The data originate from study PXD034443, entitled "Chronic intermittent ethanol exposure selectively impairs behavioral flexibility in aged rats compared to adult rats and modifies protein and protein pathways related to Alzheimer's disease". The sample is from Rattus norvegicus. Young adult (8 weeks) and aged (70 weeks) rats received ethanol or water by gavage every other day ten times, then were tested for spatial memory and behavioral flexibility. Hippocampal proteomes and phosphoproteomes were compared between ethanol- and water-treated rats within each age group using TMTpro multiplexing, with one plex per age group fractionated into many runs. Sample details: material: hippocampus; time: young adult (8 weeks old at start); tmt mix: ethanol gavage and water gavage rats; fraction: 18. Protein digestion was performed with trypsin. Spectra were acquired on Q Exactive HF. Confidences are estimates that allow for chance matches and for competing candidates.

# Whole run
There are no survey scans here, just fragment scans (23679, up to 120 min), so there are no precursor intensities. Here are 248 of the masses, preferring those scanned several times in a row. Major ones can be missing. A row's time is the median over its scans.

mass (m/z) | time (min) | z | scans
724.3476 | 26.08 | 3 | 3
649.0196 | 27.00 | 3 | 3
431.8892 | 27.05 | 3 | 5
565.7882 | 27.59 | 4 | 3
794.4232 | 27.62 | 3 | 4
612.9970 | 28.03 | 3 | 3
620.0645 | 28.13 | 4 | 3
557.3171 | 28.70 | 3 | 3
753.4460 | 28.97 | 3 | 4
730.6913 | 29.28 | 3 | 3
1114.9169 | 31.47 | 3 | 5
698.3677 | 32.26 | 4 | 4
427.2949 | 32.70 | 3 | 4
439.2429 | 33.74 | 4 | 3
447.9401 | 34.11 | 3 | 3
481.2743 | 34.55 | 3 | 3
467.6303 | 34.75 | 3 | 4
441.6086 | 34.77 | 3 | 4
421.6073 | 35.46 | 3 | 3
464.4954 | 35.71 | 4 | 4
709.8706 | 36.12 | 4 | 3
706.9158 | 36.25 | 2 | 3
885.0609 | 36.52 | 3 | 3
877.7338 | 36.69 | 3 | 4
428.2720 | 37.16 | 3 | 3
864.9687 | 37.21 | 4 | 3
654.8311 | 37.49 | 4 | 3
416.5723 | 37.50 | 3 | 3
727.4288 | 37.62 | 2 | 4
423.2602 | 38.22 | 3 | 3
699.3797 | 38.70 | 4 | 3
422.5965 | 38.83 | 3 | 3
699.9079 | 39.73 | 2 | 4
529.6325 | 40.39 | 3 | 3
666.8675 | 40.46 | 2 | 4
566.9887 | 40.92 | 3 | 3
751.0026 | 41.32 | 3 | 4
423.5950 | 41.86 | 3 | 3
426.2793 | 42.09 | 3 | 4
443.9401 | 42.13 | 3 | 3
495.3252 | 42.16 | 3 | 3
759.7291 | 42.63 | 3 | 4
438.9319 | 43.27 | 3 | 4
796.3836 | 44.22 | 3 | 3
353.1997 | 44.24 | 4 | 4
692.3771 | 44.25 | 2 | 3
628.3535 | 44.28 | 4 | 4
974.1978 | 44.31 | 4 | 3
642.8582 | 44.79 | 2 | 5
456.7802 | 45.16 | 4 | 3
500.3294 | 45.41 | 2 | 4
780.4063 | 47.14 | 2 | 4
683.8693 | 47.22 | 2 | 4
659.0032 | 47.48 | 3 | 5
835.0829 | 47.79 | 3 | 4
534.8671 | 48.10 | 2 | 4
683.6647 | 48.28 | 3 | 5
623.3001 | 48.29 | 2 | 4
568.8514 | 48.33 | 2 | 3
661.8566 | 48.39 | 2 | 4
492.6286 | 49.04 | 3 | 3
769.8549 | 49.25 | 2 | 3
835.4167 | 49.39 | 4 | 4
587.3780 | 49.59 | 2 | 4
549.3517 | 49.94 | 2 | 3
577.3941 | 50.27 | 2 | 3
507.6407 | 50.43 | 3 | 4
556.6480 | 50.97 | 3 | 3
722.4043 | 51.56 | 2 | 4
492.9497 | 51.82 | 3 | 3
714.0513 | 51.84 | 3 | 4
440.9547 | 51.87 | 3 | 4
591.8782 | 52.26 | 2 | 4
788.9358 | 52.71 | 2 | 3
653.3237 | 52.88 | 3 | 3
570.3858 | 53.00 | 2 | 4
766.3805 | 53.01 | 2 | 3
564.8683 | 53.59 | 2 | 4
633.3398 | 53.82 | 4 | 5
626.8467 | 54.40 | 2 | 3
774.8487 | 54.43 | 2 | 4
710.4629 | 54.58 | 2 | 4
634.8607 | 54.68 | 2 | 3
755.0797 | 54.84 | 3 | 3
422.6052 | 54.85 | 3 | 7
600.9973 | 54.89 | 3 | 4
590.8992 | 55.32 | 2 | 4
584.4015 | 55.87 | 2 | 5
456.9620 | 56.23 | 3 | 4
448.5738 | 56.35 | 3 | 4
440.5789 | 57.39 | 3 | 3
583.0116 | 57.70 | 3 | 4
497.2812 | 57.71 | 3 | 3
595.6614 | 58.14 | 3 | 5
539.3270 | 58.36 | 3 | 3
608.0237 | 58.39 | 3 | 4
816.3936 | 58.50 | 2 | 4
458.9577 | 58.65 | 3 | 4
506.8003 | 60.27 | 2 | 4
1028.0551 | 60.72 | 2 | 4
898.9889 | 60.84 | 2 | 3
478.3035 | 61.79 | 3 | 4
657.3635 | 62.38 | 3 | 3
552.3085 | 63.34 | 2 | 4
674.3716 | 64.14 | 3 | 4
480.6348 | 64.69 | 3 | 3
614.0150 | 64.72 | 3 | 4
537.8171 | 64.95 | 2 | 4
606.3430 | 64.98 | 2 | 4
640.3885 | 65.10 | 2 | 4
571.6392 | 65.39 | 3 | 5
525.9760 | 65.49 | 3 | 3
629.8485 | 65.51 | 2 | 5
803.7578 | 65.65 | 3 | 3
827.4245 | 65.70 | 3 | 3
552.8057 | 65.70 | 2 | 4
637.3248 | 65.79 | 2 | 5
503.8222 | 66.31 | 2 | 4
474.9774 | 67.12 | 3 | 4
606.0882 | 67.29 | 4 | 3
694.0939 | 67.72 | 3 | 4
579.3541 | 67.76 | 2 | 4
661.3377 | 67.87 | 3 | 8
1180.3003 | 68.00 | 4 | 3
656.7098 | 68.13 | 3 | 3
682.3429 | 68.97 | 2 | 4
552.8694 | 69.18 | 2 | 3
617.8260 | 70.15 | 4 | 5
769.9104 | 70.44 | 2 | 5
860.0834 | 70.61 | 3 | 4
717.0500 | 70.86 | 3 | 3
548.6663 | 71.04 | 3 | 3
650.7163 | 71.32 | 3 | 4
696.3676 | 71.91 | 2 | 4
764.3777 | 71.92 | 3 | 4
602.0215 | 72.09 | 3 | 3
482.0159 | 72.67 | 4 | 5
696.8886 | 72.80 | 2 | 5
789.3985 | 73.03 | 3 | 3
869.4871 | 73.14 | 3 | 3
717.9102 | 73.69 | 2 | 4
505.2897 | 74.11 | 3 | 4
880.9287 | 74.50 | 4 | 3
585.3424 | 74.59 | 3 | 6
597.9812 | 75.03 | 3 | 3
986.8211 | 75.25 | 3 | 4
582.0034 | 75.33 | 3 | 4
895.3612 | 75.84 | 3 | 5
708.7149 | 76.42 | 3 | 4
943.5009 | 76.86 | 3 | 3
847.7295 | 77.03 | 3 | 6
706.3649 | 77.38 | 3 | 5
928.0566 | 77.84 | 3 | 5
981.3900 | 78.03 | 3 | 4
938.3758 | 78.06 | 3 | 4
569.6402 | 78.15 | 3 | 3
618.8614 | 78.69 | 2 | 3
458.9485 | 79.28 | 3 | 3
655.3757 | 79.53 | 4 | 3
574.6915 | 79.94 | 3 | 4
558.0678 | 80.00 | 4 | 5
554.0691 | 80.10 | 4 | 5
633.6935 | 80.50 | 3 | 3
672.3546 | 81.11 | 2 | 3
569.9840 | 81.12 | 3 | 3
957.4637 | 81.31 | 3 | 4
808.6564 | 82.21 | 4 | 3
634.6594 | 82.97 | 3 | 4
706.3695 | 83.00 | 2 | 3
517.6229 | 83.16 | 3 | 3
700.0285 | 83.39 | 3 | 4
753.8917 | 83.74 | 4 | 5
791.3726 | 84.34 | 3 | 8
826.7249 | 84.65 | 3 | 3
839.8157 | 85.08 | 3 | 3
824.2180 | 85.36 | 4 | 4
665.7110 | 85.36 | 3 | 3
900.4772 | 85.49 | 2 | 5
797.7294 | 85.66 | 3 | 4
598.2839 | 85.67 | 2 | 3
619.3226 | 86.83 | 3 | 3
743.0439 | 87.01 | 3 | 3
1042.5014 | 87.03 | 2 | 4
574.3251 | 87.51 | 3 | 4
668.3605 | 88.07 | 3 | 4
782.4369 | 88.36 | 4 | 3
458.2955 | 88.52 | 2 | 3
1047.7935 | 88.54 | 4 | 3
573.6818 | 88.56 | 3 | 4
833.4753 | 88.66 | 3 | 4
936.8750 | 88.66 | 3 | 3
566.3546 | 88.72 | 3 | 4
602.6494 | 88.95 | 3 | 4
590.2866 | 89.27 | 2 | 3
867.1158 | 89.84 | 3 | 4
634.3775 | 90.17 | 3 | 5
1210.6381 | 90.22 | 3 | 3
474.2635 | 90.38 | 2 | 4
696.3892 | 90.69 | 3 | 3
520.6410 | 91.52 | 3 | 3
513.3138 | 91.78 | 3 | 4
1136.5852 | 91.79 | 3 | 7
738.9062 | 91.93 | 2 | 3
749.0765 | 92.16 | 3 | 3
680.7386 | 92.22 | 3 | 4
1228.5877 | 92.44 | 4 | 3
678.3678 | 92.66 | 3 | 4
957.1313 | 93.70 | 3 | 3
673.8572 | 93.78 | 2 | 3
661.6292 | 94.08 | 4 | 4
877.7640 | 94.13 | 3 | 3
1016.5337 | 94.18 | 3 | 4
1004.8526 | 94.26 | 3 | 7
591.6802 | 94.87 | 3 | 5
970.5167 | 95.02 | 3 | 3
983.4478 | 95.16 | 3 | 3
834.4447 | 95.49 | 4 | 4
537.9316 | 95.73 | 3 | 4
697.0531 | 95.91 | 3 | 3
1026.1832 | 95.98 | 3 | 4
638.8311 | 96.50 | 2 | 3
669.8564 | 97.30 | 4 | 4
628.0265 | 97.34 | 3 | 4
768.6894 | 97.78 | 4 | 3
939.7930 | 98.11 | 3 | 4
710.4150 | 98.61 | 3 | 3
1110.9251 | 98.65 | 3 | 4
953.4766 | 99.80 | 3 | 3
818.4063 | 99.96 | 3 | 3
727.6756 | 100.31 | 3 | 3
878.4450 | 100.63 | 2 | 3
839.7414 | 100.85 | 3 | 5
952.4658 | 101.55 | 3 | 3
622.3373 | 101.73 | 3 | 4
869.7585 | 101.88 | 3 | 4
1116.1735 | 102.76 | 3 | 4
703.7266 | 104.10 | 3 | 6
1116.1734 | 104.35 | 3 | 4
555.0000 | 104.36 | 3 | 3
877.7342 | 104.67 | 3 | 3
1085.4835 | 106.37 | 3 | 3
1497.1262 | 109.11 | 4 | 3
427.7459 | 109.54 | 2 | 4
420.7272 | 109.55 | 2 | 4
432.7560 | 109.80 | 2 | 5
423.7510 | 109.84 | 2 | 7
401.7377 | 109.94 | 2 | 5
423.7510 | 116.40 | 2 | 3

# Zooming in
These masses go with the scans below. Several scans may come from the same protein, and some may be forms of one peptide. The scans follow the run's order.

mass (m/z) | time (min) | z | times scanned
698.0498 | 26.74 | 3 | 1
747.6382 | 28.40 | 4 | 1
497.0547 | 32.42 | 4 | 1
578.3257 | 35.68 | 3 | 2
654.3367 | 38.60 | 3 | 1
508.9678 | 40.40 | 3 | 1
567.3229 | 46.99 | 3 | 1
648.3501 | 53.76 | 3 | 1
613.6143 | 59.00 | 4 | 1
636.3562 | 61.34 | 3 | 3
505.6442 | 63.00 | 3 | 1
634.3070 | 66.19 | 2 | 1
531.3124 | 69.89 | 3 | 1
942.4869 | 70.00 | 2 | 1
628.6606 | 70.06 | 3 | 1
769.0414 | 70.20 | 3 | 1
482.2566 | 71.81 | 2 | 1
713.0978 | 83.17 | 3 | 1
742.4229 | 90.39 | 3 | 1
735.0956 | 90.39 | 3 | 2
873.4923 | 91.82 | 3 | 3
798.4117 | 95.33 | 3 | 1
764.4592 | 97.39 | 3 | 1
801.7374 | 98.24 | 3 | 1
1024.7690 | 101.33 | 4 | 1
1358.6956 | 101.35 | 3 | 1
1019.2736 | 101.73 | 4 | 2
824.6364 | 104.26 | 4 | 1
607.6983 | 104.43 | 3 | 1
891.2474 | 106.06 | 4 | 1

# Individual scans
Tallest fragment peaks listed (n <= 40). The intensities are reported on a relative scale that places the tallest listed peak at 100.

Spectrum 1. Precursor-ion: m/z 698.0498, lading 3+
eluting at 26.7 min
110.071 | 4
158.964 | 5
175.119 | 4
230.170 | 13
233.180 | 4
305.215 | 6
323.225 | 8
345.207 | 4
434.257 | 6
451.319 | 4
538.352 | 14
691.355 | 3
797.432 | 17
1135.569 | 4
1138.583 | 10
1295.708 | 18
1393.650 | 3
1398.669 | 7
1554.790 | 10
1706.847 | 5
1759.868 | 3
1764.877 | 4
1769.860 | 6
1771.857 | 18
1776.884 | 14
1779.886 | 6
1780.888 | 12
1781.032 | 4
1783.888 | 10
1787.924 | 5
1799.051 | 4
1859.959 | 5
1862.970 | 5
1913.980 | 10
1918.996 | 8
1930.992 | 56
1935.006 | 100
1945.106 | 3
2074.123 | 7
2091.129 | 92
Labelled peaks:
y1 +K[+304.2071]: 451.319
y2 +S: 538.352
y5 +GSD: 797.432
b1 +[+304.2071]-E: 434.257
b3 +QE: 691.355
b6 +K[+304.2071]GD: 1295.708
b9 +GSD: 1554.790
tag ion: 305.215
Shortlist:
* [+304.2071]-EQEK[+304.2071]GDGSDSK[+304.2071], 0.90
From: La ribonucleoprotein 1, translational regulator (Larp1, A0A8I6GJC3)

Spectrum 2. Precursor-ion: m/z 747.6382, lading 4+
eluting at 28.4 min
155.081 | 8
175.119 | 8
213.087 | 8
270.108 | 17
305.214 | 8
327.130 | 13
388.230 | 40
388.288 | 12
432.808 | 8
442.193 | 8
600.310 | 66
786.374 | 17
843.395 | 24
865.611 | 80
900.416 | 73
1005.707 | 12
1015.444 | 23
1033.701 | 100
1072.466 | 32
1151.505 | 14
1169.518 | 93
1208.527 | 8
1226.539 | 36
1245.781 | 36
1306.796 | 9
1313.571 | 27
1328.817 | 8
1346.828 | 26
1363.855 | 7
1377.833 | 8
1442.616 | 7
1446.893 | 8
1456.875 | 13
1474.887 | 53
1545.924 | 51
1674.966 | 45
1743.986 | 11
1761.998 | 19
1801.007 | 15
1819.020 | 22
Labelled peaks:
y1 +R: 175.119
y4 +GGV: 388.230
y6 +PD: 600.310
y8 +GE: 786.374
y9 +G: 843.395
y10 +G: 900.416
y11 +D: 1015.444
y12 +G: 1072.466
y13 +P: 1169.518
y14 +G: 1226.539
y15 +S: 1313.571
y16 +E: 1442.616
b2 +K[+304.2071]K[+304.2071]: 865.611
b4 +PA: 1033.701
b6 +PD: 1245.781
b7 +T: 1346.828
b8 +Q: 1474.887
b9 +A: 1545.924
b10 +E: 1674.966
b11 +S: 1761.998
b12 +G: 1819.020
y13-H2O: 1151.505
y14-H2O: 1208.527
b7-H2O: 1328.817
b8-H2O: 1456.875
b11-H2O: 1743.986
b12-H2O: 1801.007
a4: 1005.707
a8: 1446.893
internal GP: 155.081
internal PD: 213.087
internal PGD: 270.108
internal GPGD: 327.130
internal PDTQ: 442.193
tag ion: 305.214
Shortlist:
* K[+304.2071]K[+304.2071]PAPDTQAESGPGDGGGEPDGGVR, 0.99
From: La ribonucleoprotein 1, translational regulator (Larp1, A0A8I6GJC3)

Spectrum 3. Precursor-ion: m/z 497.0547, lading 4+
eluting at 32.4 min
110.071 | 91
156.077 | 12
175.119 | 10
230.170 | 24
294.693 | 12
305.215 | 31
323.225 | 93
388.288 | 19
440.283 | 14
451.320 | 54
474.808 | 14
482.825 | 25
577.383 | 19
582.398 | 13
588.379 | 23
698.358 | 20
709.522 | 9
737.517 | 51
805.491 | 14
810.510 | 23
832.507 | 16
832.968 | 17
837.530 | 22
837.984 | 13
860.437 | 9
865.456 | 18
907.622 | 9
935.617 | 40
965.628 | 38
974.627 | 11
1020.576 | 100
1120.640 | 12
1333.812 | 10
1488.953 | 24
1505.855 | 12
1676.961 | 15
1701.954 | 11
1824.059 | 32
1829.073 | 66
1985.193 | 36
Labelled peaks: no ion series assigned
Shortlist: unassigned

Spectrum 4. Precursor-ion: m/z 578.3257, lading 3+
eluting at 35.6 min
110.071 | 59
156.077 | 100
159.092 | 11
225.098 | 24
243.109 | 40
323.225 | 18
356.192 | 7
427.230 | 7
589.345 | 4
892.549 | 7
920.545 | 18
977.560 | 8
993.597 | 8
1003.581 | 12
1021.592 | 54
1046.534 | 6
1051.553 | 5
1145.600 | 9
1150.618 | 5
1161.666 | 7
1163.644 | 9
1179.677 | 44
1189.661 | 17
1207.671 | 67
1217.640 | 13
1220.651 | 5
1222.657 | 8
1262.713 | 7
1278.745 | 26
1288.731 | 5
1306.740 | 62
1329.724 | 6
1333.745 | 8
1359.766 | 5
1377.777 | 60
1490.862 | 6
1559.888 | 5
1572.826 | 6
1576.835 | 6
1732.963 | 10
Labelled peaks: no ion series assigned
Shortlist: unassigned

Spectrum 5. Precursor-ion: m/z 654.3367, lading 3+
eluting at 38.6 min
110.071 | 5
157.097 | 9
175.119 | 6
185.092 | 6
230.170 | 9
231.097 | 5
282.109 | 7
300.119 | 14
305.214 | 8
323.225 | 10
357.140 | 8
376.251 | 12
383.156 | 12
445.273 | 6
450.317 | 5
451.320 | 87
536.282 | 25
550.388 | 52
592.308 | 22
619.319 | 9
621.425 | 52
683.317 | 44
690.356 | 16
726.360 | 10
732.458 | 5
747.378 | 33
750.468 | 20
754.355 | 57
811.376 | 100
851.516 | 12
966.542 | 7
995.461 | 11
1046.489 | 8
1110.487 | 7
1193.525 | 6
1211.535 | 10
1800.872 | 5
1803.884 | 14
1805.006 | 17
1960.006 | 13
Labelled peaks:
y1 +K[+304.2071]: 451.320
y2 +V: 550.388
y3 +A: 621.425
y4 +E: 750.468
y5 +T: 851.516
y6 +D: 966.542
b1 +[+304.2071]-A: 376.251
b2 +C[+57.0215]: 536.282
b3 +M[+15.9949]: 683.317
b4 +A: 754.355
b5 +G: 811.376
b7 +PS: 995.461
b8 +D: 1110.487
b9 +T: 1211.535
y4-H2O: 732.458
b3-CH4SO: 619.319
b4-CH4SO: 690.356
b5-CH4SO: 747.378
b8-CH4SO: 1046.489
b9-H2O: 1193.525
a4: 726.360
internal PS-CO: 157.097
internal PS: 185.092
internal TE: 231.097
internal PSD-H2O: 282.109
internal PSD: 300.119
internal GPSD: 357.140
tag ion: 305.214
Shortlist:
* [+304.2071]-AC[+57.0215]M[+15.9949]AGPSDTEAVK[+304.2071], 0.99
From: Kinectin 1 (Ktn1, A0A8I6A4W2)

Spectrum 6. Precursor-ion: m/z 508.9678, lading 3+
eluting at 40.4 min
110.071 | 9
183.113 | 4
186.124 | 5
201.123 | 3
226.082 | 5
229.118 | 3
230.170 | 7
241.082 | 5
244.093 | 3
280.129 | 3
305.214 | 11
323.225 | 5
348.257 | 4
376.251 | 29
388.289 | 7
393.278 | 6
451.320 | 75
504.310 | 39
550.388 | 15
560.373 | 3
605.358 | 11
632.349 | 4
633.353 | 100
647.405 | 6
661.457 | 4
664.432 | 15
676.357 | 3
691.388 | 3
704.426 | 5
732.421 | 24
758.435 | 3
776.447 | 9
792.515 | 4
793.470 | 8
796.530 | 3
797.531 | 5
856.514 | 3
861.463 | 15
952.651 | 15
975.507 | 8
Labelled peaks:
y1 +K[+304.2071]: 451.320
y2 +V: 550.388
y3 +N: 664.432
y4 +E: 793.470
b1 +[+304.2071]-A: 376.251
b2 +Q: 504.310
b3 +E: 633.353
b4 +V: 732.421
b5 +E: 861.463
b6 +N: 975.507
y3-NH3: 647.405
y4-NH3: 776.447
a1: 348.257
a3: 605.358
a4: 704.426
internal EV-CO: 201.123
internal EN-H2O: 226.082
internal EV: 229.118
internal EN: 244.093
tag ion: 305.214
Shortlist:
* [+304.2071]-AQEVENVK[+304.2071], 0.99
From: Phosphatidylinositol 3,4,5-trisphosphate 5-phosphatase 1 (Inpp5d, P97573)

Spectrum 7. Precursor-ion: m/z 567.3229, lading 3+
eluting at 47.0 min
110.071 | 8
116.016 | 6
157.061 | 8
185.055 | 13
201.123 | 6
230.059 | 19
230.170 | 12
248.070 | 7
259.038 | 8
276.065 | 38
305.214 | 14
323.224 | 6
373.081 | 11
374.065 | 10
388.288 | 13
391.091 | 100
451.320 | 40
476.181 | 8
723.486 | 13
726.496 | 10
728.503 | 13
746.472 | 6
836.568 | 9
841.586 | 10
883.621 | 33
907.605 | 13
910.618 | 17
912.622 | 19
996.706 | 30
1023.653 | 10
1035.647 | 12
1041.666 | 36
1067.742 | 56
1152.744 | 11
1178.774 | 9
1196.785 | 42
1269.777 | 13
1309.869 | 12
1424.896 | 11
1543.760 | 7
Labelled peaks:
y1 +K[+304.2071]: 451.320
y2 +K[+304.2071]: 883.621
y3 +L: 996.706
y4 +A: 1067.742
y5 +E: 1196.785
y6 +L: 1309.869
y7 +D: 1424.896
b2 +C[+57.0215]D: 276.065
b3 +D: 391.091
y5-H2O: 1178.774
b3-H2O: 373.081
a2: 248.070
internal EALK[+304.2071]: 746.472
tag ion: 305.214
Shortlist:
* C[+57.0215]DDLEALK[+304.2071]K[+304.2071], 0.99
From: Integrin beta-1 (Itgb1, P49134)

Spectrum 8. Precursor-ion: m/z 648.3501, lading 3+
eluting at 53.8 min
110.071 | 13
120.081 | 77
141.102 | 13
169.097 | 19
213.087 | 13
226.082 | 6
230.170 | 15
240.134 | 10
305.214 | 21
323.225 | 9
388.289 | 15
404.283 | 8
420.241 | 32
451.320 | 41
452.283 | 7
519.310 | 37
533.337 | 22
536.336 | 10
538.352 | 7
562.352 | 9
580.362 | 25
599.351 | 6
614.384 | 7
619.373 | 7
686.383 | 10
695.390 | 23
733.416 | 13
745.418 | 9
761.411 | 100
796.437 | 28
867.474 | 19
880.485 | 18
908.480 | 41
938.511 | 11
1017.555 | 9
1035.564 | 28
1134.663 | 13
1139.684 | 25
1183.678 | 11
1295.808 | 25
Labelled peaks:
y1 +K[+304.2071]: 451.320
y2 +E: 580.362
y3 +D: 695.390
y4 +T: 796.437
y5 +A: 867.474
y6 +A: 938.511
y7 +P: 1035.564
b1 +[+304.2071]-D: 420.241
b2 +V: 519.310
b4 +QN: 761.411
b5 +F: 908.480
y2-H2O: 562.352
y7-H2O: 1017.555
a3: 619.373
a4: 733.416
a5: 880.485
internal PA-CO: 141.102
internal PA: 169.097
internal PAA: 240.134
F immonium: 120.081
tag ion: 305.214
Shortlist:
* [+304.2071]-DVQNFPAATDEK[+304.2071], 0.99
From: Protein diaphanous homolog 1 (Diaph1, F1M775)

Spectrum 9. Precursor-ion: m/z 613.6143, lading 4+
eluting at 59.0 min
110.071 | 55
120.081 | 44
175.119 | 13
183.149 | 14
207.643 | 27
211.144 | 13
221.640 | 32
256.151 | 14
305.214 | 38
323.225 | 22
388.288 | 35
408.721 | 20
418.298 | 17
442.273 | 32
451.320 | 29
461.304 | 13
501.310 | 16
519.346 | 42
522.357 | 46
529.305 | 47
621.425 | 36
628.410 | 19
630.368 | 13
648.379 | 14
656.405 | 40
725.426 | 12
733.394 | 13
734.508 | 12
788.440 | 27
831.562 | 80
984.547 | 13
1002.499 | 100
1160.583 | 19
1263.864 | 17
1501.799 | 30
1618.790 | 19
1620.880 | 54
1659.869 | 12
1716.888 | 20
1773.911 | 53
Labelled peaks:
y1 +K[+304.2071]: 451.320
y2 +A: 522.357
y3 +V: 621.425
y4 +L: 734.508
y5 +P: 831.562
y6 +K[+304.2071]: 1263.864
b1 +[+304.2071]-L: 418.298
b2 +T: 519.346
b3 +H: 656.405
b4++ +C[+57.0215]: 408.721
b6 +AD: 1002.499
b8 +WK[+304.2071]: 1620.880
a3: 628.410
internal PL-CO: 183.149
internal PL: 211.144
H immonium: 110.071
tag ion: 305.214
Shortlist:
* [+304.2071]-LTHC[+57.0215]ADWK[+304.2071]PLVAK[+304.2071], 0.99
From: Tudor and KH domain-containing protein (Tdrkh, A6K2Q7)

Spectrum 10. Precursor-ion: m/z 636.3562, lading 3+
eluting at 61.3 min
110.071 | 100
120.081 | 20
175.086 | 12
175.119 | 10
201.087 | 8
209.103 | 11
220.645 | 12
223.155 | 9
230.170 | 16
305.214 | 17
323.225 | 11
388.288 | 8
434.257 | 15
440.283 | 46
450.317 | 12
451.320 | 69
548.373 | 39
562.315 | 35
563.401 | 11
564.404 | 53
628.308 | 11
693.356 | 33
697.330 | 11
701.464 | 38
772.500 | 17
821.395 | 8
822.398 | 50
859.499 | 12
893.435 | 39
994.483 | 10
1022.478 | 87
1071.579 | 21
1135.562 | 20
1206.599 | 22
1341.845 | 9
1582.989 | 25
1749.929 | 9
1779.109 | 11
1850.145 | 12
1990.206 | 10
Labelled peaks:
y1 +K[+304.2071]: 451.320
y2 +L: 564.404
y3 +H: 701.464
y4 +A: 772.500
b1 +[+304.2071]-E: 434.257
b2 +Q: 562.315
b3 +M: 693.356
b4 +E: 822.398
b5 +A: 893.435
b6 +E: 1022.478
b7 +I: 1135.562
b8 +A: 1206.599
a6: 994.483
internal EA: 201.087
internal AH: 209.103
H immonium: 110.071
tag ion: 305.214
Shortlist:
* [+304.2071]-EQMEAEIAHLK[+304.2071], 0.99
From: Kinectin 1 (Ktn1, A0A8I6A4W2)

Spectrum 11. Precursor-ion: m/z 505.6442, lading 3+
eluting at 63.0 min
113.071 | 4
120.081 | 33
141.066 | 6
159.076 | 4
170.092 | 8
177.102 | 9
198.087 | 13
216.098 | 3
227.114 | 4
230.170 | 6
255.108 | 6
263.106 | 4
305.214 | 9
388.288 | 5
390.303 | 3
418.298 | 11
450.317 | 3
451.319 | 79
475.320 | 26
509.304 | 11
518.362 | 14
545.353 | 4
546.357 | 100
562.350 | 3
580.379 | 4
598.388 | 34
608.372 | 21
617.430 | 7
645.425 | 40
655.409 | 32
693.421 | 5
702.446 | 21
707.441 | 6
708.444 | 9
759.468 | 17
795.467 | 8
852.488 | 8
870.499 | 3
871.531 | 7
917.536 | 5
Labelled peaks:
y1 +K[+304.2071]: 451.319
y2 +F: 598.388
y3 +G: 655.409
y6 +GGT: 870.499
b1 +[+304.2071]-L: 418.298
b2 +G: 475.320
b3 +A: 546.357
b4 +V: 645.425
b5 +G: 702.446
b6 +G: 759.468
b8 +TG: 917.536
y2-H2O: 580.379
y5-H2O: 795.467
y6-H2O: 852.488
a1: 390.303
a3: 518.362
a4: 617.430
internal GT-H2O: 141.066
internal GT: 159.076
internal GGT-H2O: 198.087
internal GGT: 216.098
F immonium: 120.081
tag ion: 305.214
Shortlist:
* [+304.2071]-LGAVGGTGFK[+304.2071], 0.99
From: Elongator complex protein 1 (Elp1, Q8VHU4)

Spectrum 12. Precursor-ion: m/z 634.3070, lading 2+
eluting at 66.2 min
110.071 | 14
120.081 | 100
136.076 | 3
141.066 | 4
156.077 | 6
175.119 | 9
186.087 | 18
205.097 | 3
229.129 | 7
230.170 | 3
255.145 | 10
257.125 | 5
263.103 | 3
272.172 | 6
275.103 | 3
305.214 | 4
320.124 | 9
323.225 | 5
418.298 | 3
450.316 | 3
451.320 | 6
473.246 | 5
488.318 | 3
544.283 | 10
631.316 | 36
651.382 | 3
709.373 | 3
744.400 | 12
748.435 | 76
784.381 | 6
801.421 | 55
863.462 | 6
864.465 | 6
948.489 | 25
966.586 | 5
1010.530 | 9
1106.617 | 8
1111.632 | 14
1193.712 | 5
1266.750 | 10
Labelled peaks:
y1 +R: 175.119
y2 +P: 272.172
y4 +SN: 473.246
y5 +A: 544.283
y6 +S: 631.316
y7 +L: 744.400
y8 +G: 801.421
y9 +F: 948.489
b3 +DGF: 320.124
y2-NH3: 255.145
internal GF: 205.097
F immonium: 120.081
Shortlist:
* DGFFGLSASNPR, 0.99
From: Laminin subunit beta-2 (Lamb2, P15800)

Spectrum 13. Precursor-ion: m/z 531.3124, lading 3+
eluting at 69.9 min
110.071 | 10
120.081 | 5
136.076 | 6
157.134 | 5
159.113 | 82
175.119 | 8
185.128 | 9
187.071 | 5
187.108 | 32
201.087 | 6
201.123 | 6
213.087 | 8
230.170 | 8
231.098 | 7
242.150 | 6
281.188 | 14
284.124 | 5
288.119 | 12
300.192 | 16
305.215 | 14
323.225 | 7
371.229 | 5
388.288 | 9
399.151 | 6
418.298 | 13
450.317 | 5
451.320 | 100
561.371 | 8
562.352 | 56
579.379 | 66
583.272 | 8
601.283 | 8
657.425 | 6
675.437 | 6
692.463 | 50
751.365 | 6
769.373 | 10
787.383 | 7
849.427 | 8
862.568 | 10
Labelled peaks:
y1 +K[+304.2071]: 451.320
y2 +Q: 579.379
y3 +L: 692.463
y5 +GI: 862.568
b2 +SV: 187.108
b3 +L: 300.192
b4 +A: 371.229
b8: 787.383
y2-H2O: 561.371
y2-NH3: 562.352
y3-NH3: 675.437
b8-H2O: 769.373
a2: 159.113
internal LA-CO: 157.134
internal LA: 185.128
internal EG: 187.071
internal AE: 201.087
internal ET-H2O: 213.087
internal ET: 231.098
internal LQ: 242.150
internal TEG: 288.119
tag ion: 305.215
Shortlist:
* SVLAETEGILQK[+304.2071], 0.99
From: Kinectin 1 (Ktn1, A0A8I6A4W2)

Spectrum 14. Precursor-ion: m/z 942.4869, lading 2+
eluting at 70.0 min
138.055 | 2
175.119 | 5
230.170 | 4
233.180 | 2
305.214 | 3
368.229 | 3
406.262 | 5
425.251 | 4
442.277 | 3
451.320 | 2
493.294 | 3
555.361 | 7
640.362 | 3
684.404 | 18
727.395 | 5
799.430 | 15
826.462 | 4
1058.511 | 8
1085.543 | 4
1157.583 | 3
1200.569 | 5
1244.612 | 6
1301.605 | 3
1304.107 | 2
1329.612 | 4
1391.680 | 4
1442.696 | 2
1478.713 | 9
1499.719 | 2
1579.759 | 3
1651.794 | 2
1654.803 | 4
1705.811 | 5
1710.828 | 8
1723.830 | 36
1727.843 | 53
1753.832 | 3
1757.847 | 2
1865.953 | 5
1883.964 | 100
Labelled peaks:
y1 +R: 175.119
y4 +GPI: 442.277
y5 +L: 555.361
y6 +E: 684.404
y7 +D: 799.430
y10 +GSD: 1058.511
y11 +V: 1157.583
y12 +S: 1244.612
y13 +F: 1391.680
y14 +S: 1478.713
b1 +[+304.2071]-T: 406.262
b2 +S: 493.294
b3 +F: 640.362
b4 +S: 727.395
b5 +V: 826.462
b8 +GSD: 1085.543
b9 +D: 1200.569
b10 +E: 1329.612
b11 +L: 1442.696
b12 +G: 1499.719
y3-NH3: 368.229
y4-NH3: 425.251
p: 1883.964
tag ion: 305.214
Shortlist:
* [+304.2071]-TSFSVGSDDELGPIR, 0.99
From: Rho GTPase-activating protein 35 (Arhgap35, P81128)

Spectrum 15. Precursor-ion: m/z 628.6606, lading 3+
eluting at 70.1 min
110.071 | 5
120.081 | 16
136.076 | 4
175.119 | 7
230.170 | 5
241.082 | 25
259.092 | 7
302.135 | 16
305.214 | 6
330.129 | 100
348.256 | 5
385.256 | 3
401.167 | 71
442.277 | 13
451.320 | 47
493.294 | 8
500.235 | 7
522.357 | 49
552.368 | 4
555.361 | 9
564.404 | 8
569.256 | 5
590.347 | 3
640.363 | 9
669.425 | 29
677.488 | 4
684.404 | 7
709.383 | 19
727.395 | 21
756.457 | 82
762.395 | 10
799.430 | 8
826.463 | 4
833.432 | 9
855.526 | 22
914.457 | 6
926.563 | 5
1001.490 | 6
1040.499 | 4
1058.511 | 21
Same neutral mass as scan 14, at another charge and at about the same time. The peaks in common include that scan's b4, b5, y1, y4, y5, y6, y7 and y10.
Labelled peaks:
y1 +R: 175.119
y3 +PI: 385.256
y4 +G: 442.277
y5 +L: 555.361
y6 +E: 684.404
y7 +D: 799.430
y8 +D: 914.457
y9 +S: 1001.490
y10 +G: 1058.511
b2 +[+304.2071]-TS: 493.294
b3 +F: 640.363
b4 +S: 727.395
b5 +V: 826.463
y10-H2O: 1040.499
b4-H2O: 709.383
F immonium: 120.081
tag ion: 305.214
Shortlist:
* [+304.2071]-TSFSVGSDDELGPIR, 0.99
From: Rho GTPase-activating protein 35 (Arhgap35, P81128)

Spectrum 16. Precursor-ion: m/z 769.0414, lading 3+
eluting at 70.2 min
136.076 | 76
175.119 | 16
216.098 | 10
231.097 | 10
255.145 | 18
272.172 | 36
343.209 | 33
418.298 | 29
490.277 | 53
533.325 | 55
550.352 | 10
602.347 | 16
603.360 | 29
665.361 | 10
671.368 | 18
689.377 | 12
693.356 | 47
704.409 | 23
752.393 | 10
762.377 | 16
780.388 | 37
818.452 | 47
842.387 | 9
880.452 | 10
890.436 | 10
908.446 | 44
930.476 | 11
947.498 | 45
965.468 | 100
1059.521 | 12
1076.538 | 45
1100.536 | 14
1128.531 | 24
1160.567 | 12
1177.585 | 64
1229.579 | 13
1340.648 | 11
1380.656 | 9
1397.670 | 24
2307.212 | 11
Labelled peaks:
y1 +R: 175.119
y2 +P: 272.172
y3 +A: 343.209
y4 +F: 490.277
y5 +I: 603.360
y6 +T: 704.409
y7 +N: 818.452
y8 +E: 947.498
y9 +E: 1076.538
y10 +T: 1177.585
y11 +Y: 1340.648
y12 +G: 1397.670
b1 +[+304.2071]-L: 418.298
b2 +D: 533.325
b3 +C[+57.0215]: 693.356
b4 +S: 780.388
b5 +Q: 908.446
b6 +G: 965.468
b7 +Y: 1128.531
b8 +T: 1229.579
y2-NH3: 255.145
y8-NH3: 930.476
y10-NH3: 1160.567
b4-H2O: 762.377
b5-H2O: 890.436
a3: 665.361
a4: 752.393
a5: 880.452
a7: 1100.536
internal SQ: 216.098
internal TE: 231.097
Y immonium: 136.076
Shortlist:
* [+304.2071]-LDC[+57.0215]SQGYTEENTIFAPR, 0.99
From: RGD1562502 protein (RGD1562502, B2RYV5)

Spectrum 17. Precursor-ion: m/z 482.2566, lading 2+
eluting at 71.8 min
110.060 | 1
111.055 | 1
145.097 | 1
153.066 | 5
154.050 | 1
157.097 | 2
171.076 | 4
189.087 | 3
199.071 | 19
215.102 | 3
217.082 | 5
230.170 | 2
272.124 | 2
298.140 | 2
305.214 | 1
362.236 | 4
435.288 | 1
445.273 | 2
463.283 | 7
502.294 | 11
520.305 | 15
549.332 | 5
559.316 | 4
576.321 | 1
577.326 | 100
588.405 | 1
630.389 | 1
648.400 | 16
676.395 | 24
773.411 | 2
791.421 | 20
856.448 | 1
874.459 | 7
Labelled peaks: no ion series assigned
Shortlist: no peptide assigned

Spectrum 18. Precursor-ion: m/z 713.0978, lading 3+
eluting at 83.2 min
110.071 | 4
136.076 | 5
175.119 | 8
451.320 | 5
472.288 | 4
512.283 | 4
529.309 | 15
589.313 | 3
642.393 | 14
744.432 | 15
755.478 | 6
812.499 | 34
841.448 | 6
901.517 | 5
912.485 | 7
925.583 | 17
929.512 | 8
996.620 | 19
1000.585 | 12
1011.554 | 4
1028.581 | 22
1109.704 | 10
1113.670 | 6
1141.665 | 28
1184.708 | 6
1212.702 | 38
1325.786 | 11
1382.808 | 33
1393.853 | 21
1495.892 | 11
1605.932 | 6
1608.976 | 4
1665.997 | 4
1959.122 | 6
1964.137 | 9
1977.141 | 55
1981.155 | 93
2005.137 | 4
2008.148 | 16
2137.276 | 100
Labelled peaks:
y1 +R: 175.119
y4 +PVT: 472.288
y5 +G: 529.309
y6 +L: 642.393
y7 +L: 755.478
y8 +G: 812.499
y9 +L: 925.583
y10 +A: 996.620
y11 +L: 1109.704
y15: 1393.853
y17 +PD: 1605.932
b4: 744.432
b7 +GGA: 929.512
b8 +V: 1028.581
b9 +L: 1141.665
b10 +A: 1212.702
b11 +L: 1325.786
b12 +G: 1382.808
b13 +L: 1495.892
b14 +L: 1608.976
b15 +G: 1665.997
y5-NH3: 512.283
b6-NH3: 841.448
b7-NH3: 912.485
b8-NH3: 1011.554
a7: 901.517
a8: 1000.585
a9: 1113.670
a10: 1184.708
p: 2137.276
Shortlist:
* [+304.2071]-ARPDGGAVLALGLLGPVTR, 0.99
From: Intercellular adhesion molecule 5 (Icam5, D4A435)

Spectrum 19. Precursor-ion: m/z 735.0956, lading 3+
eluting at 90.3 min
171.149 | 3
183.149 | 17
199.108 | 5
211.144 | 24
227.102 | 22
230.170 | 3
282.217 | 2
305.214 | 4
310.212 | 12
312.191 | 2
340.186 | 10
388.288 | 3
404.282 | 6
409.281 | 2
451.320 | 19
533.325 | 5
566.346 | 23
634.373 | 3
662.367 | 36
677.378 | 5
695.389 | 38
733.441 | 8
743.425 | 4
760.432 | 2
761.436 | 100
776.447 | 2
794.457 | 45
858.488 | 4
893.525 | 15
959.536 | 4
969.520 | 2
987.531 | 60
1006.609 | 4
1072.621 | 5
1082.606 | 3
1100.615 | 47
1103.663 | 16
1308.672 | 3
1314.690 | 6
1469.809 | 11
Labelled peaks:
y1 +K[+304.2071]: 451.320
y2 +D: 566.346
y3 +E: 695.389
y4 +V: 794.457
y5 +V: 893.525
y6 +L: 1006.609
y7 +P: 1103.663
b1 +[+304.2071]-V: 404.282
b2 +E: 533.325
b3 +E: 662.367
b4 +V: 761.436
b5 +P: 858.488
b6 +E: 987.531
b7 +L: 1100.615
y3-H2O: 677.378
y4-H2O: 776.447
b4-H2O: 743.425
b6-H2O: 969.520
b7-H2O: 1082.606
a3: 634.373
a4: 733.441
a6: 959.536
a7: 1072.621
internal LP-CO: 183.149
internal PE-CO: 199.108
internal LP: 211.144
internal PE: 227.102
internal PLV: 310.212
internal PEL: 340.186
internal PLVV: 409.281
tag ion: 305.214
Shortlist:
* [+304.2071]-VEEVPELPLVVEDK[+304.2071], 0.99
From: Large ribosomal subunit protein uL4 (Rpl4, P50878)

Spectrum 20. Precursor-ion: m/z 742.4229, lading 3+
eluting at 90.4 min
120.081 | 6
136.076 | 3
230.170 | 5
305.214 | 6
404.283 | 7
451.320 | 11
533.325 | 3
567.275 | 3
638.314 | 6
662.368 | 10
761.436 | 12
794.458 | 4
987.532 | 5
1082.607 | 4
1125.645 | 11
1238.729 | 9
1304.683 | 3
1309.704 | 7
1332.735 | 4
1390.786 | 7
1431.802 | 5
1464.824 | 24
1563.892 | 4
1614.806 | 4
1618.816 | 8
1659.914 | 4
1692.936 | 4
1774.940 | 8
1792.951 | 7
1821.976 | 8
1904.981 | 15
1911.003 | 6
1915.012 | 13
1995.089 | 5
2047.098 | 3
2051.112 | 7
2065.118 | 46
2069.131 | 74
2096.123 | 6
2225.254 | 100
Labelled peaks: no ion series assigned
Shortlist: no confident match

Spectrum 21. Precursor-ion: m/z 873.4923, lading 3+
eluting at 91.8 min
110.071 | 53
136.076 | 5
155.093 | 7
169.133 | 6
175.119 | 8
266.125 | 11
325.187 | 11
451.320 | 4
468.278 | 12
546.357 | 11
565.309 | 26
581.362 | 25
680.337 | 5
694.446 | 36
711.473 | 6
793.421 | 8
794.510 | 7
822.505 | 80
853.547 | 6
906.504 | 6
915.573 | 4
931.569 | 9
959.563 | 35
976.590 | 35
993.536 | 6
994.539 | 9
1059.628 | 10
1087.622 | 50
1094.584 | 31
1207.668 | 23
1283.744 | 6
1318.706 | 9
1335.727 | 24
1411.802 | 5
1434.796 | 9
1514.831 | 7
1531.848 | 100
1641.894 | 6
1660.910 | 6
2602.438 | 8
Labelled peaks:
y1 +R: 175.119
y4 +QYV: 565.309
y5 +D: 680.337
y6 +L: 793.421
y7 +L: 906.504
y8 +S: 993.536
y9 +T: 1094.584
y10 +L: 1207.668
y11 +Q: 1335.727
y12 +V: 1434.796
y13 +P: 1531.848
b1 +[+304.2071]-Y: 468.278
b2 +L: 581.362
b3 +L: 694.446
b4 +Q: 822.505
b5 +H: 959.563
b6 +Q: 1087.622
b8 +PV: 1283.744
b9 +Q: 1411.802
y11-NH3: 1318.706
y13-NH3: 1514.831
y14-H2O: 1641.894
a4: 794.510
a5: 931.569
a6: 1059.628
internal QH: 266.125
internal QPV: 325.187
H immonium: 110.071
Y immonium: 136.076
Shortlist:
* [+304.2071]-YLLQHQPVQLTSLLDQYVR, 0.99
From: Large ribosomal subunit protein uL10m (Mrpl10, P0C2C4)

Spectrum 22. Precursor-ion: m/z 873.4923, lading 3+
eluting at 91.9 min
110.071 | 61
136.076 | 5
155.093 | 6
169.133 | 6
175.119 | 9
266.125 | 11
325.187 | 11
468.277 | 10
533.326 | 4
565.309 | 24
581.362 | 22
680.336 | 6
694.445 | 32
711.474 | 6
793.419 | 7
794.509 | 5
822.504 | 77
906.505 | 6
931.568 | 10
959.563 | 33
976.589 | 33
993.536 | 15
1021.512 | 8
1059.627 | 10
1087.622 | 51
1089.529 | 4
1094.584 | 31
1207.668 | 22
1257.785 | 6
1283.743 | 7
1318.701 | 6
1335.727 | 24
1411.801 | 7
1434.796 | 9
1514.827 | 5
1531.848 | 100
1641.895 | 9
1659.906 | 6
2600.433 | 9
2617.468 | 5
Same precursor as scan 21 and at about the same time. Recurring here: scan 21's y6, y7, y8, y9, y10, y11, y12 and y13.
Labelled peaks:
y1 +R: 175.119
y4 +QYV: 565.309
y5 +D: 680.336
y6 +L: 793.419
y7 +L: 906.505
y8 +S: 993.536
y9 +T: 1094.584
y10 +L: 1207.668
y11 +Q: 1335.727
y12 +V: 1434.796
y13 +P: 1531.848
y14 +Q: 1659.906
b1 +[+304.2071]-Y: 468.277
b2 +L: 581.362
b3 +L: 694.445
b4 +Q: 822.504
b5 +H: 959.563
b6 +Q: 1087.622
b8 +PV: 1283.743
b9 +Q: 1411.801
y11-NH3: 1318.701
y13-NH3: 1514.827
y14-H2O: 1641.895
a4: 794.509
a5: 931.568
a6: 1059.627
internal QH: 266.125
internal QPV: 325.187
H immonium: 110.071
Y immonium: 136.076
Shortlist:
* [+304.2071]-YLLQHQPVQLTSLLDQYVR, 0.99
From: Large ribosomal subunit protein uL10m (Mrpl10, P0C2C4)

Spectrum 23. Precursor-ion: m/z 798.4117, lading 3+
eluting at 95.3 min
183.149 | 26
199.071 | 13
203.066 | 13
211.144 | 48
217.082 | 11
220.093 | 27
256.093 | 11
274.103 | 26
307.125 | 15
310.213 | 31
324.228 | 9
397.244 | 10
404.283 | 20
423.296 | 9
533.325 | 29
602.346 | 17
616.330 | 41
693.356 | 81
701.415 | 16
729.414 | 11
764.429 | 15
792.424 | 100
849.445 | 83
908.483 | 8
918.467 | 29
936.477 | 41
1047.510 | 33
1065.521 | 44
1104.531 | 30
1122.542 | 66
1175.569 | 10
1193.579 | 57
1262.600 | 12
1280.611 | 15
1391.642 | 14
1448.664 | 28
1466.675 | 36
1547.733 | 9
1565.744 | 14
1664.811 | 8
Labelled peaks:
y2 +SN: 220.093
y3 +S: 307.125
y6 +PLV: 616.330
y7 +L: 729.414
b1 +[+304.2071]-V: 404.283
b2 +E: 533.325
b3 +C[+57.0215]: 693.356
b4 +V: 792.424
b5 +G: 849.445
b6 +S: 936.477
b7 +E: 1065.521
b8 +G: 1122.542
b9 +A: 1193.579
b10 +S: 1280.611
b12 +EG: 1466.675
b13 +V: 1565.744
b14 +V: 1664.811
y2-NH3: 203.066
b6-H2O: 918.467
b7-H2O: 1047.510
b8-H2O: 1104.531
b9-H2O: 1175.569
b10-H2O: 1262.600
b11-H2O: 1391.642
b12-H2O: 1448.664
b13-H2O: 1547.733
a4: 764.429
a6: 908.483
internal LP-CO: 183.149
internal SE-H2O: 199.071
internal LP: 211.144
internal SE: 217.082
internal GSE-H2O: 256.093
internal GSE: 274.103
internal VLP: 310.213
internal LPL: 324.228
internal PLVS: 397.244
internal VLPL: 423.296
Shortlist:
* [+304.2071]-VEC[+57.0215]VGSEGASEGVVLPLVSSN, 0.99
From: Intercellular adhesion molecule 5 (Icam5, D4A435)

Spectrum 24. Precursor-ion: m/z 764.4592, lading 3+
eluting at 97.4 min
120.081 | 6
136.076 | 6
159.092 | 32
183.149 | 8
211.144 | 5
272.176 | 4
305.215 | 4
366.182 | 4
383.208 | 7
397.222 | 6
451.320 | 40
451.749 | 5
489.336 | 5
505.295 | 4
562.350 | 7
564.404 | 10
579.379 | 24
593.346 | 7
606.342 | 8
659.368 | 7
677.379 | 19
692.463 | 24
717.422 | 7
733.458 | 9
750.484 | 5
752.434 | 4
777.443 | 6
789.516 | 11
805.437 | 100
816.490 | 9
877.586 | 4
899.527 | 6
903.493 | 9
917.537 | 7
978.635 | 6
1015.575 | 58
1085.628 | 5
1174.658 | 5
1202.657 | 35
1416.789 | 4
Labelled peaks:
y1 +K[+304.2071]: 451.320
y2 +Q: 579.379
y3 +L: 692.463
b2 +[+304.2071]-AE: 505.295
b3 +T: 606.342
b4 +A: 677.379
b5 +Q: 805.437
b7 +PL: 1015.575
y2-NH3: 562.350
b4-H2O: 659.368
a5: 777.443
internal PL-CO: 183.149
internal PL: 211.144
internal PLW: 397.222
W immonium: 159.092
tag ion: 305.215
Shortlist:
* [+304.2071]-AETAQPLWITLALQK[+304.2071], 0.99
From: Capping protein inhibiting regulator of actin dynamics (Cracd, A0ABK0LCY4)

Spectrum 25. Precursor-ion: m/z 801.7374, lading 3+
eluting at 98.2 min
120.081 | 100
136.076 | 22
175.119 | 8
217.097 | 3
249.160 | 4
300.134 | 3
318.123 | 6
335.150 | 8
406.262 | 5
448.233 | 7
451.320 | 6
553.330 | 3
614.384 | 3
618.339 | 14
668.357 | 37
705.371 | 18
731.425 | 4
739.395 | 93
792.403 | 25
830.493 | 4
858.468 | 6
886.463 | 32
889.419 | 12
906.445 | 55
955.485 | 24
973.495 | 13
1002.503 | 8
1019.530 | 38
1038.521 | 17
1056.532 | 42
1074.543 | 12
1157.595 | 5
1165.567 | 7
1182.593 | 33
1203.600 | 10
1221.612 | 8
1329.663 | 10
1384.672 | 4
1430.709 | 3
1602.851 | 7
Labelled peaks:
y1 +R: 175.119
y2 +C[+57.0215]: 335.150
y3 +I: 448.233
y5 +GL: 618.339
y6 +S: 705.371
y7 +S: 792.403
y8 +N: 906.445
y9 +L: 1019.530
y10 +Y: 1182.593
y11 +F: 1329.663
y12 +T: 1430.709
b1 +[+304.2071]-T: 406.262
b2 +F: 553.330
b3 +D: 668.357
b4 +A: 739.395
b5 +F: 886.463
b6 +S: 973.495
b7 +T: 1074.543
b8 +F: 1221.612
b9 +Y: 1384.672
y2-NH3: 318.123
y8-NH3: 889.419
y9-NH3: 1002.503
y10-NH3: 1165.567
b6-H2O: 955.485
b7-H2O: 1056.532
b8-H2O: 1203.600
a5: 858.468
F immonium: 120.081
Y immonium: 136.076
Shortlist:
* [+304.2071]-TFDAFSTFYLNSSGLIC[+57.0215]R, 0.99
From: Uncharacterized protein C6orf136 homolog (Q6MG12)

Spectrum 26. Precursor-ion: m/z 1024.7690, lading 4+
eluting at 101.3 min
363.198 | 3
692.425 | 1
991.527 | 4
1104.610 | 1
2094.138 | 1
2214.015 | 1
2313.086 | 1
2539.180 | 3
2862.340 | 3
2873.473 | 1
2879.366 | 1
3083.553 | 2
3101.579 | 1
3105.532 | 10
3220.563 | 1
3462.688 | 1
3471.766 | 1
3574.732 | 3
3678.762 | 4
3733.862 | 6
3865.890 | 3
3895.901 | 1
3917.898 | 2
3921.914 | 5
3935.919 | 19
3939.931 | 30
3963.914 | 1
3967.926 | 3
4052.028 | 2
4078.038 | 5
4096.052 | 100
Labelled peaks:
y3 +STR: 363.198
y19: 2214.015
y20 +V: 2313.086
y22 +PE: 2539.180
y25 +PSR: 2879.366
y27 +LL: 3105.532
y28 +D: 3220.563
y30 +LE: 3462.688
y32 +SE: 3678.762
b6: 991.527
b7 +L: 1104.610
b16: 2094.138
b23: 2873.473
b25 +VE: 3101.579
b28 +LQE: 3471.766
b30 +FD: 3733.862
b32 +ST: 3921.914
y25-NH3: 2862.340
y31-NH3: 3574.732
b25-H2O: 3083.553
p: 4096.052
Shortlist:
* [+304.2071]-LSELEDLLPSRPEVPNVIGETEEVELQEFDSTR + a sodium ion in place of a proton (+21.982 Da) (site open), 0.40
From: DnaJ homolog subfamily A member 2 (Dnaja2, O35824), if the peptide is right

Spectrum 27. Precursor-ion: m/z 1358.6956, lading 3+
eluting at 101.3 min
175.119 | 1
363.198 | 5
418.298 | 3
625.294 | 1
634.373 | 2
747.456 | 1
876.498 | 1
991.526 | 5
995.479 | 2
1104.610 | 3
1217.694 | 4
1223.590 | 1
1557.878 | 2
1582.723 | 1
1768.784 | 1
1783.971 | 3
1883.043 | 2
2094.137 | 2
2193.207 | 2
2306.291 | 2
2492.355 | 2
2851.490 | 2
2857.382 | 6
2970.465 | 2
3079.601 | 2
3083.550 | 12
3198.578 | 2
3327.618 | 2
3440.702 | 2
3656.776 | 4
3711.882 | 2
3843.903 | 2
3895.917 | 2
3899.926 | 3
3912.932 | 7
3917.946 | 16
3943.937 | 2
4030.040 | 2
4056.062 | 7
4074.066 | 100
Labelled peaks:
y1 +R: 175.119
y3 +ST: 363.198
y5 +FD: 625.294
y8 +LQE: 995.479
y10 +VE: 1223.590
y13 +TEE: 1582.723
y15 +GE: 1768.784
y25: 2857.382
y26 +L: 2970.465
y27 +L: 3083.550
y28 +D: 3198.578
y29 +E: 3327.618
y30 +L: 3440.702
y32 +SE: 3656.776
b1 +[+304.2071]-L: 418.298
b3 +SE: 634.373
b4 +L: 747.456
b5 +E: 876.498
b6 +D: 991.526
b7 +L: 1104.610
b8 +L: 1217.694
b11 +PSR: 1557.878
b13 +PE: 1783.971
b14 +V: 1883.043
b16 +PN: 2094.137
b17 +V: 2193.207
b18 +I: 2306.291
b20 +GE: 2492.355
b23 +TEE: 2851.490
b25 +VE: 3079.601
b30: 3711.882
b32 +ST: 3899.926
p: 4074.066
Shortlist:
* [+304.2071]-LSELEDLLPSRPEVPNVIGETEEVELQEFDSTR, 0.99
From: DnaJ homolog subfamily A member 2 (Dnaja2, O35824)

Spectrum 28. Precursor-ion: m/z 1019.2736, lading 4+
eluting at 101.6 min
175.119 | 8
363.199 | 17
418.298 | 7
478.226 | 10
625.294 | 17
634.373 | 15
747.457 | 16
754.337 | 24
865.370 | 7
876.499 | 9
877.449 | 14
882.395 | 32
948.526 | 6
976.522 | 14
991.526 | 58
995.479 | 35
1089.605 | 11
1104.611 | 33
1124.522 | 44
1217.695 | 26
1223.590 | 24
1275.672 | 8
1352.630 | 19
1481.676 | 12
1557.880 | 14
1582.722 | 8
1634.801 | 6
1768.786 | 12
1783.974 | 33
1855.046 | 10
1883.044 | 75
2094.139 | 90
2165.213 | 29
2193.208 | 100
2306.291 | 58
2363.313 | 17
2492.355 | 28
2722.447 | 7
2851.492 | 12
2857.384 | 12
The same neutral mass as scan 27, at another charge and at about the same time. The peaks in common include scan 27's y1, y3, y5, y8, y10, y13, y15 and y25.
Labelled peaks:
y1 +R: 175.119
y3 +ST: 363.199
y4 +D: 478.226
y5 +F: 625.294
y6 +E: 754.337
y7 +Q: 882.395
y8 +L: 995.479
y9 +E: 1124.522
y10 +V: 1223.590
y11 +E: 1352.630
y12 +E: 1481.676
y13 +T: 1582.722
y15 +GE: 1768.786
y25: 2857.384
b1 +[+304.2071]-L: 418.298
b3 +SE: 634.373
b4 +L: 747.457
b5 +E: 876.499
b6 +D: 991.526
b7 +L: 1104.611
b8 +L: 1217.695
b11 +PSR: 1557.880
b13 +PE: 1783.974
b14 +V: 1883.044
b16 +PN: 2094.139
b17 +V: 2193.208
b18 +I: 2306.291
b19 +G: 2363.313
b20 +E: 2492.355
b22 +TE: 2722.447
b23 +E: 2851.492
y7-NH3: 865.370
a14: 1855.046
a17: 2165.213
Shortlist:
* [+304.2071]-LSELEDLLPSRPEVPNVIGETEEVELQEFDSTR, 0.99
From: DnaJ homolog subfamily A member 2 (Dnaja2, O35824)

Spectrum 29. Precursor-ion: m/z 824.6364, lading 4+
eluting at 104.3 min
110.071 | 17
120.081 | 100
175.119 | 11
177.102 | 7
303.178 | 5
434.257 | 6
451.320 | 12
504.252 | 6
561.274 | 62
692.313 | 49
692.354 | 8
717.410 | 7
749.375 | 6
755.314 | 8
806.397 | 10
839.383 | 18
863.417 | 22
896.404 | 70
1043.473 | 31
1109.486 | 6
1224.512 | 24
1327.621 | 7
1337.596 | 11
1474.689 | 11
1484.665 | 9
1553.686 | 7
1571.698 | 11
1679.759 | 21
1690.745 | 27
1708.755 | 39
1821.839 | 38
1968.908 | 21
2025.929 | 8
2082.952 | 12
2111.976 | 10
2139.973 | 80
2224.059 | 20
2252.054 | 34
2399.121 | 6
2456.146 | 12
Labelled peaks:
y1 +R: 175.119
y4 +NQS: 504.252
y5 +G: 561.274
y6 +M: 692.313
y7 +F: 839.383
y8 +G: 896.404
y9 +F: 1043.473
y13: 1327.621
y14 +F: 1474.689
b1 +[+304.2071]-E: 434.257
b5: 692.354
b6 +G: 749.375
b7 +G: 806.397
b8 +G: 863.417
b10 +MD: 1109.486
b11 +D: 1224.512
b12 +I: 1337.596
b13 +F: 1484.665
b14 +S: 1571.698
b15 +H: 1708.755
b16 +I: 1821.839
b17 +F: 1968.908
b18 +G: 2025.929
b19 +G: 2082.952
b20 +G: 2139.973
b14-H2O: 1553.686
b15-H2O: 1690.745
a20: 2111.976
H immonium: 110.071
F immonium: 120.081
Shortlist:
* [+304.2071]-EGSGGGGGMDDIFSHIFGGGLFGFMGNQSR, 0.99
From: DnaJ homolog subfamily A member 2 (Dnaja2, O35824)

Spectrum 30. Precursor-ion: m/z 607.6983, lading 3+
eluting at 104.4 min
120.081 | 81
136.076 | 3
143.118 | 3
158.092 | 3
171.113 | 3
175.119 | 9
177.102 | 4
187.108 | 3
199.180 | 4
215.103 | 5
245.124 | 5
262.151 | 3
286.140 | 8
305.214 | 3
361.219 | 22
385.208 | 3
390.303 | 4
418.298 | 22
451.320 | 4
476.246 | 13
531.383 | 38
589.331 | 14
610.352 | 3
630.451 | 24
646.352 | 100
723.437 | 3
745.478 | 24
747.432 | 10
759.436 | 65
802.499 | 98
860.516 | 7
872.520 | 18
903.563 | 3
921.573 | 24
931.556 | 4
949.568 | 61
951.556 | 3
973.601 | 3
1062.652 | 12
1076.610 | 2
Labelled peaks:
y1 +R: 175.119
y2 +S: 262.151
y3 +V: 361.219
y4 +D: 476.246
y5 +I: 589.331
y6 +G: 646.352
y7 +L: 759.436
y8 +L: 872.520
y10 +GF: 1076.610
b1 +[+304.2071]-L: 418.298
b2 +L: 531.383
b3 +V: 630.451
b4 +D: 745.478
b5 +G: 802.499
b6 +F: 949.568
b7 +L: 1062.652
y1-NH3: 158.092
y2-NH3: 245.124
b6-H2O: 931.556
a1: 390.303
a6: 921.573
internal LG-CO: 143.118
internal LG: 171.113
internal VS: 187.108
internal VD: 215.103
internal GID: 286.140
internal LVDG: 385.208
F immonium: 120.081
tag ion: 305.214
Shortlist:
* [+304.2071]-LLVDGFLLGIDVSR, 0.99
From: Rho GTPase-activating protein 35 (Arhgap35, P81128)

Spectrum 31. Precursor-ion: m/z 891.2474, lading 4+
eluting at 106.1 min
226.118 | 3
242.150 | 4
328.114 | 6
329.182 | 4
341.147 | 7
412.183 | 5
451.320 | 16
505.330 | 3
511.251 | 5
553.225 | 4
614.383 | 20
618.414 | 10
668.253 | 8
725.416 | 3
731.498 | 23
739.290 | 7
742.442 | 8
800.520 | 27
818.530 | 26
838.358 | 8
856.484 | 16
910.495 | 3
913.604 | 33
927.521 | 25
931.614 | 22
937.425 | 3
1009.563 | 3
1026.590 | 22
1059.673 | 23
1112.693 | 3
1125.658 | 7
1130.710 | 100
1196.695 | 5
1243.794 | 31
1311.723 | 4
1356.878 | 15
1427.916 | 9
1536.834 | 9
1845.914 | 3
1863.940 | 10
Labelled peaks:
y1 +K[+304.2071]: 451.320
y2 +Y: 614.383
y3 +Q: 742.442
y4 +N: 856.484
y5 +A: 927.521
y6 +V: 1026.590
y7 +V: 1125.658
y8 +A: 1196.695
y9 +D: 1311.723
y11 +PQ: 1536.834
y14 +PDD: 1863.940
b2 +[+304.2071]-TV: 505.330
b3 +L: 618.414
b4 +L: 731.498
b5 +S: 818.530
b6 +L: 931.614
b7 +Q: 1059.673
b8 +A: 1130.710
b9 +L: 1243.794
b10 +L: 1356.878
b11 +A: 1427.916
y3-NH3: 725.416
y5-NH3: 910.495
y6-NH3: 1009.563
y14-H2O: 1845.914
b5-H2O: 800.520
b6-H2O: 913.604
b8-H2O: 1112.693
internal PQ: 226.118
internal LQ: 242.150
internal PDD: 328.114
internal SLQ: 329.182
internal DPQ: 341.147
internal PQDA: 412.183
internal PQDAV: 511.251
internal PDDPQ: 553.225
internal PDDPQD: 668.253
Shortlist:
* [+304.2071]-TVLLSLQALLAAAEPDDPQDAVVANQYK[+304.2071], 0.99
From: Ubiquitin-conjugating enzyme E2 K (Ube2k, A0A8I6A356)

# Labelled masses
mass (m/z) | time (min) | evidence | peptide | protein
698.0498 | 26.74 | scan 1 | [+304.2071]-EQEK[+304.2071]GDGSDSK[+304.2071] | Larp1
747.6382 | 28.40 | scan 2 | K[+304.2071]K[+304.2071]PAPDTQAESGPGDGGGEPDGGVR | Larp1
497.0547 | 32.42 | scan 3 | unassigned | -
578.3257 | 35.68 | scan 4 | unassigned | -
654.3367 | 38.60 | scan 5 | [+304.2071]-AC[+57.0215]M[+15.9949]AGPSDTEAVK[+304.2071] | Ktn1
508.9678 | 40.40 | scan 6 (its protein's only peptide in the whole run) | [+304.2071]-AQEVENVK[+304.2071] | Inpp5d (rests on one peptide)
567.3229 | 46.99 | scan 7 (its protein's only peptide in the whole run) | C[+57.0215]DDLEALK[+304.2071]K[+304.2071] | Itgb1 (rests on one peptide)
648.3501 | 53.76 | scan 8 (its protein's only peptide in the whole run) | [+304.2071]-DVQNFPAATDEK[+304.2071] | Diaph1 (rests on one peptide)
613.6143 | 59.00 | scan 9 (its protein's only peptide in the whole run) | [+304.2071]-LTHC[+57.0215]ADWK[+304.2071]PLVAK[+304.2071] | Tdrkh (rests on one peptide)
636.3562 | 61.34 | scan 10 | [+304.2071]-EQMEAEIAHLK[+304.2071] | Ktn1
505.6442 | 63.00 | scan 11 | [+304.2071]-LGAVGGTGFK[+304.2071] | Elp1
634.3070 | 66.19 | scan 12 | DGFFGLSASNPR | Lamb2
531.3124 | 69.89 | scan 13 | SVLAETEGILQK[+304.2071] | Ktn1
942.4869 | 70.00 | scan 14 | [+304.2071]-TSFSVGSDDELGPIR | Arhgap35
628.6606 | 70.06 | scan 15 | [+304.2071]-TSFSVGSDDELGPIR | Arhgap35
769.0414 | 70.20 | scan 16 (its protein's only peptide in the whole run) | [+304.2071]-LDC[+57.0215]SQGYTEENTIFAPR | RGD1562502 protein (B2RYV5) (rests on one peptide)
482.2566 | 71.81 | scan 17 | unassigned | -
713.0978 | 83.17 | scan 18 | [+304.2071]-ARPDGGAVLALGLLGPVTR | Icam5
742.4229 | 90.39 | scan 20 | unassigned | -
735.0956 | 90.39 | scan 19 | [+304.2071]-VEEVPELPLVVEDK[+304.2071] | Rpl4
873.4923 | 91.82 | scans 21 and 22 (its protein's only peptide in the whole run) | [+304.2071]-YLLQHQPVQLTSLLDQYVR | Mrpl10 (rests on one peptide)
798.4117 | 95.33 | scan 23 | [+304.2071]-VEC[+57.0215]VGSEGASEGVVLPLVSSN | Icam5
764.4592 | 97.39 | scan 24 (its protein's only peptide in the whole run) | [+304.2071]-AETAQPLWITLALQK[+304.2071] | Cracd (rests on one peptide)
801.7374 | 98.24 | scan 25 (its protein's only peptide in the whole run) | [+304.2071]-TFDAFSTFYLNSSGLIC[+57.0215]R | Uncharacterized protein C6orf136 homolog (Q6MG12) (rests on one peptide)
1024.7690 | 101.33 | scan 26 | [+304.2071]-LSELEDLLPSRPEVPNVIGETEEVELQEFDSTR plus a sodium ion in place of a proton (+21.982 Da), site not determined (only a guess) | Dnaja2, if the peptide is right
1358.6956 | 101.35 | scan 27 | [+304.2071]-LSELEDLLPSRPEVPNVIGETEEVELQEFDSTR | Dnaja2
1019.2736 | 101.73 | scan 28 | [+304.2071]-LSELEDLLPSRPEVPNVIGETEEVELQEFDSTR | Dnaja2
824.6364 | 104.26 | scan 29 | [+304.2071]-EGSGGGGGMDDIFSHIFGGGLFGFMGNQSR | Dnaja2
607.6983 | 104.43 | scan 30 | [+304.2071]-LLVDGFLLGIDVSR | Arhgap35
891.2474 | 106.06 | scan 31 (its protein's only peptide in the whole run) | [+304.2071]-TVLLSLQALLAAAEPDDPQDAVVANQYK[+304.2071] | Ube2k (rests on one peptide)

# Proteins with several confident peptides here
- Scans 1 and 2: 2 peptides of La ribonucleoprotein 1, translational regulator (Larp1, A0A8I6GJC3). These scans cover residues 157-181 and 313-323 of its 1204 residues.
- Scans 5, 10 and 13: 3 peptides of Kinectin 1 (Ktn1, A0A8I6A4W2). These scans cover residues 415-425, 1078-1090 and 1115-1126 of its 1325 residues.
- Scans 14, 15 and 30: 2 peptides of Rho GTPase-activating protein 35 (Arhgap35, P81128). These scans cover residues 155-168 and 1173-1187 of its 1499 residues.
- Scans 18 and 23: 2 peptides of Intercellular adhesion molecule 5 (Icam5, D4A435). These scans cover residues 444-462 and 605-625 of its 917 residues.
- Scans 27, 28 and 29: 2 peptides of DnaJ homolog subfamily A member 2 (Dnaja2, O35824). These scans cover residues 76-105 and 348-380 of its 412 residues. Scan 26 may belong here too.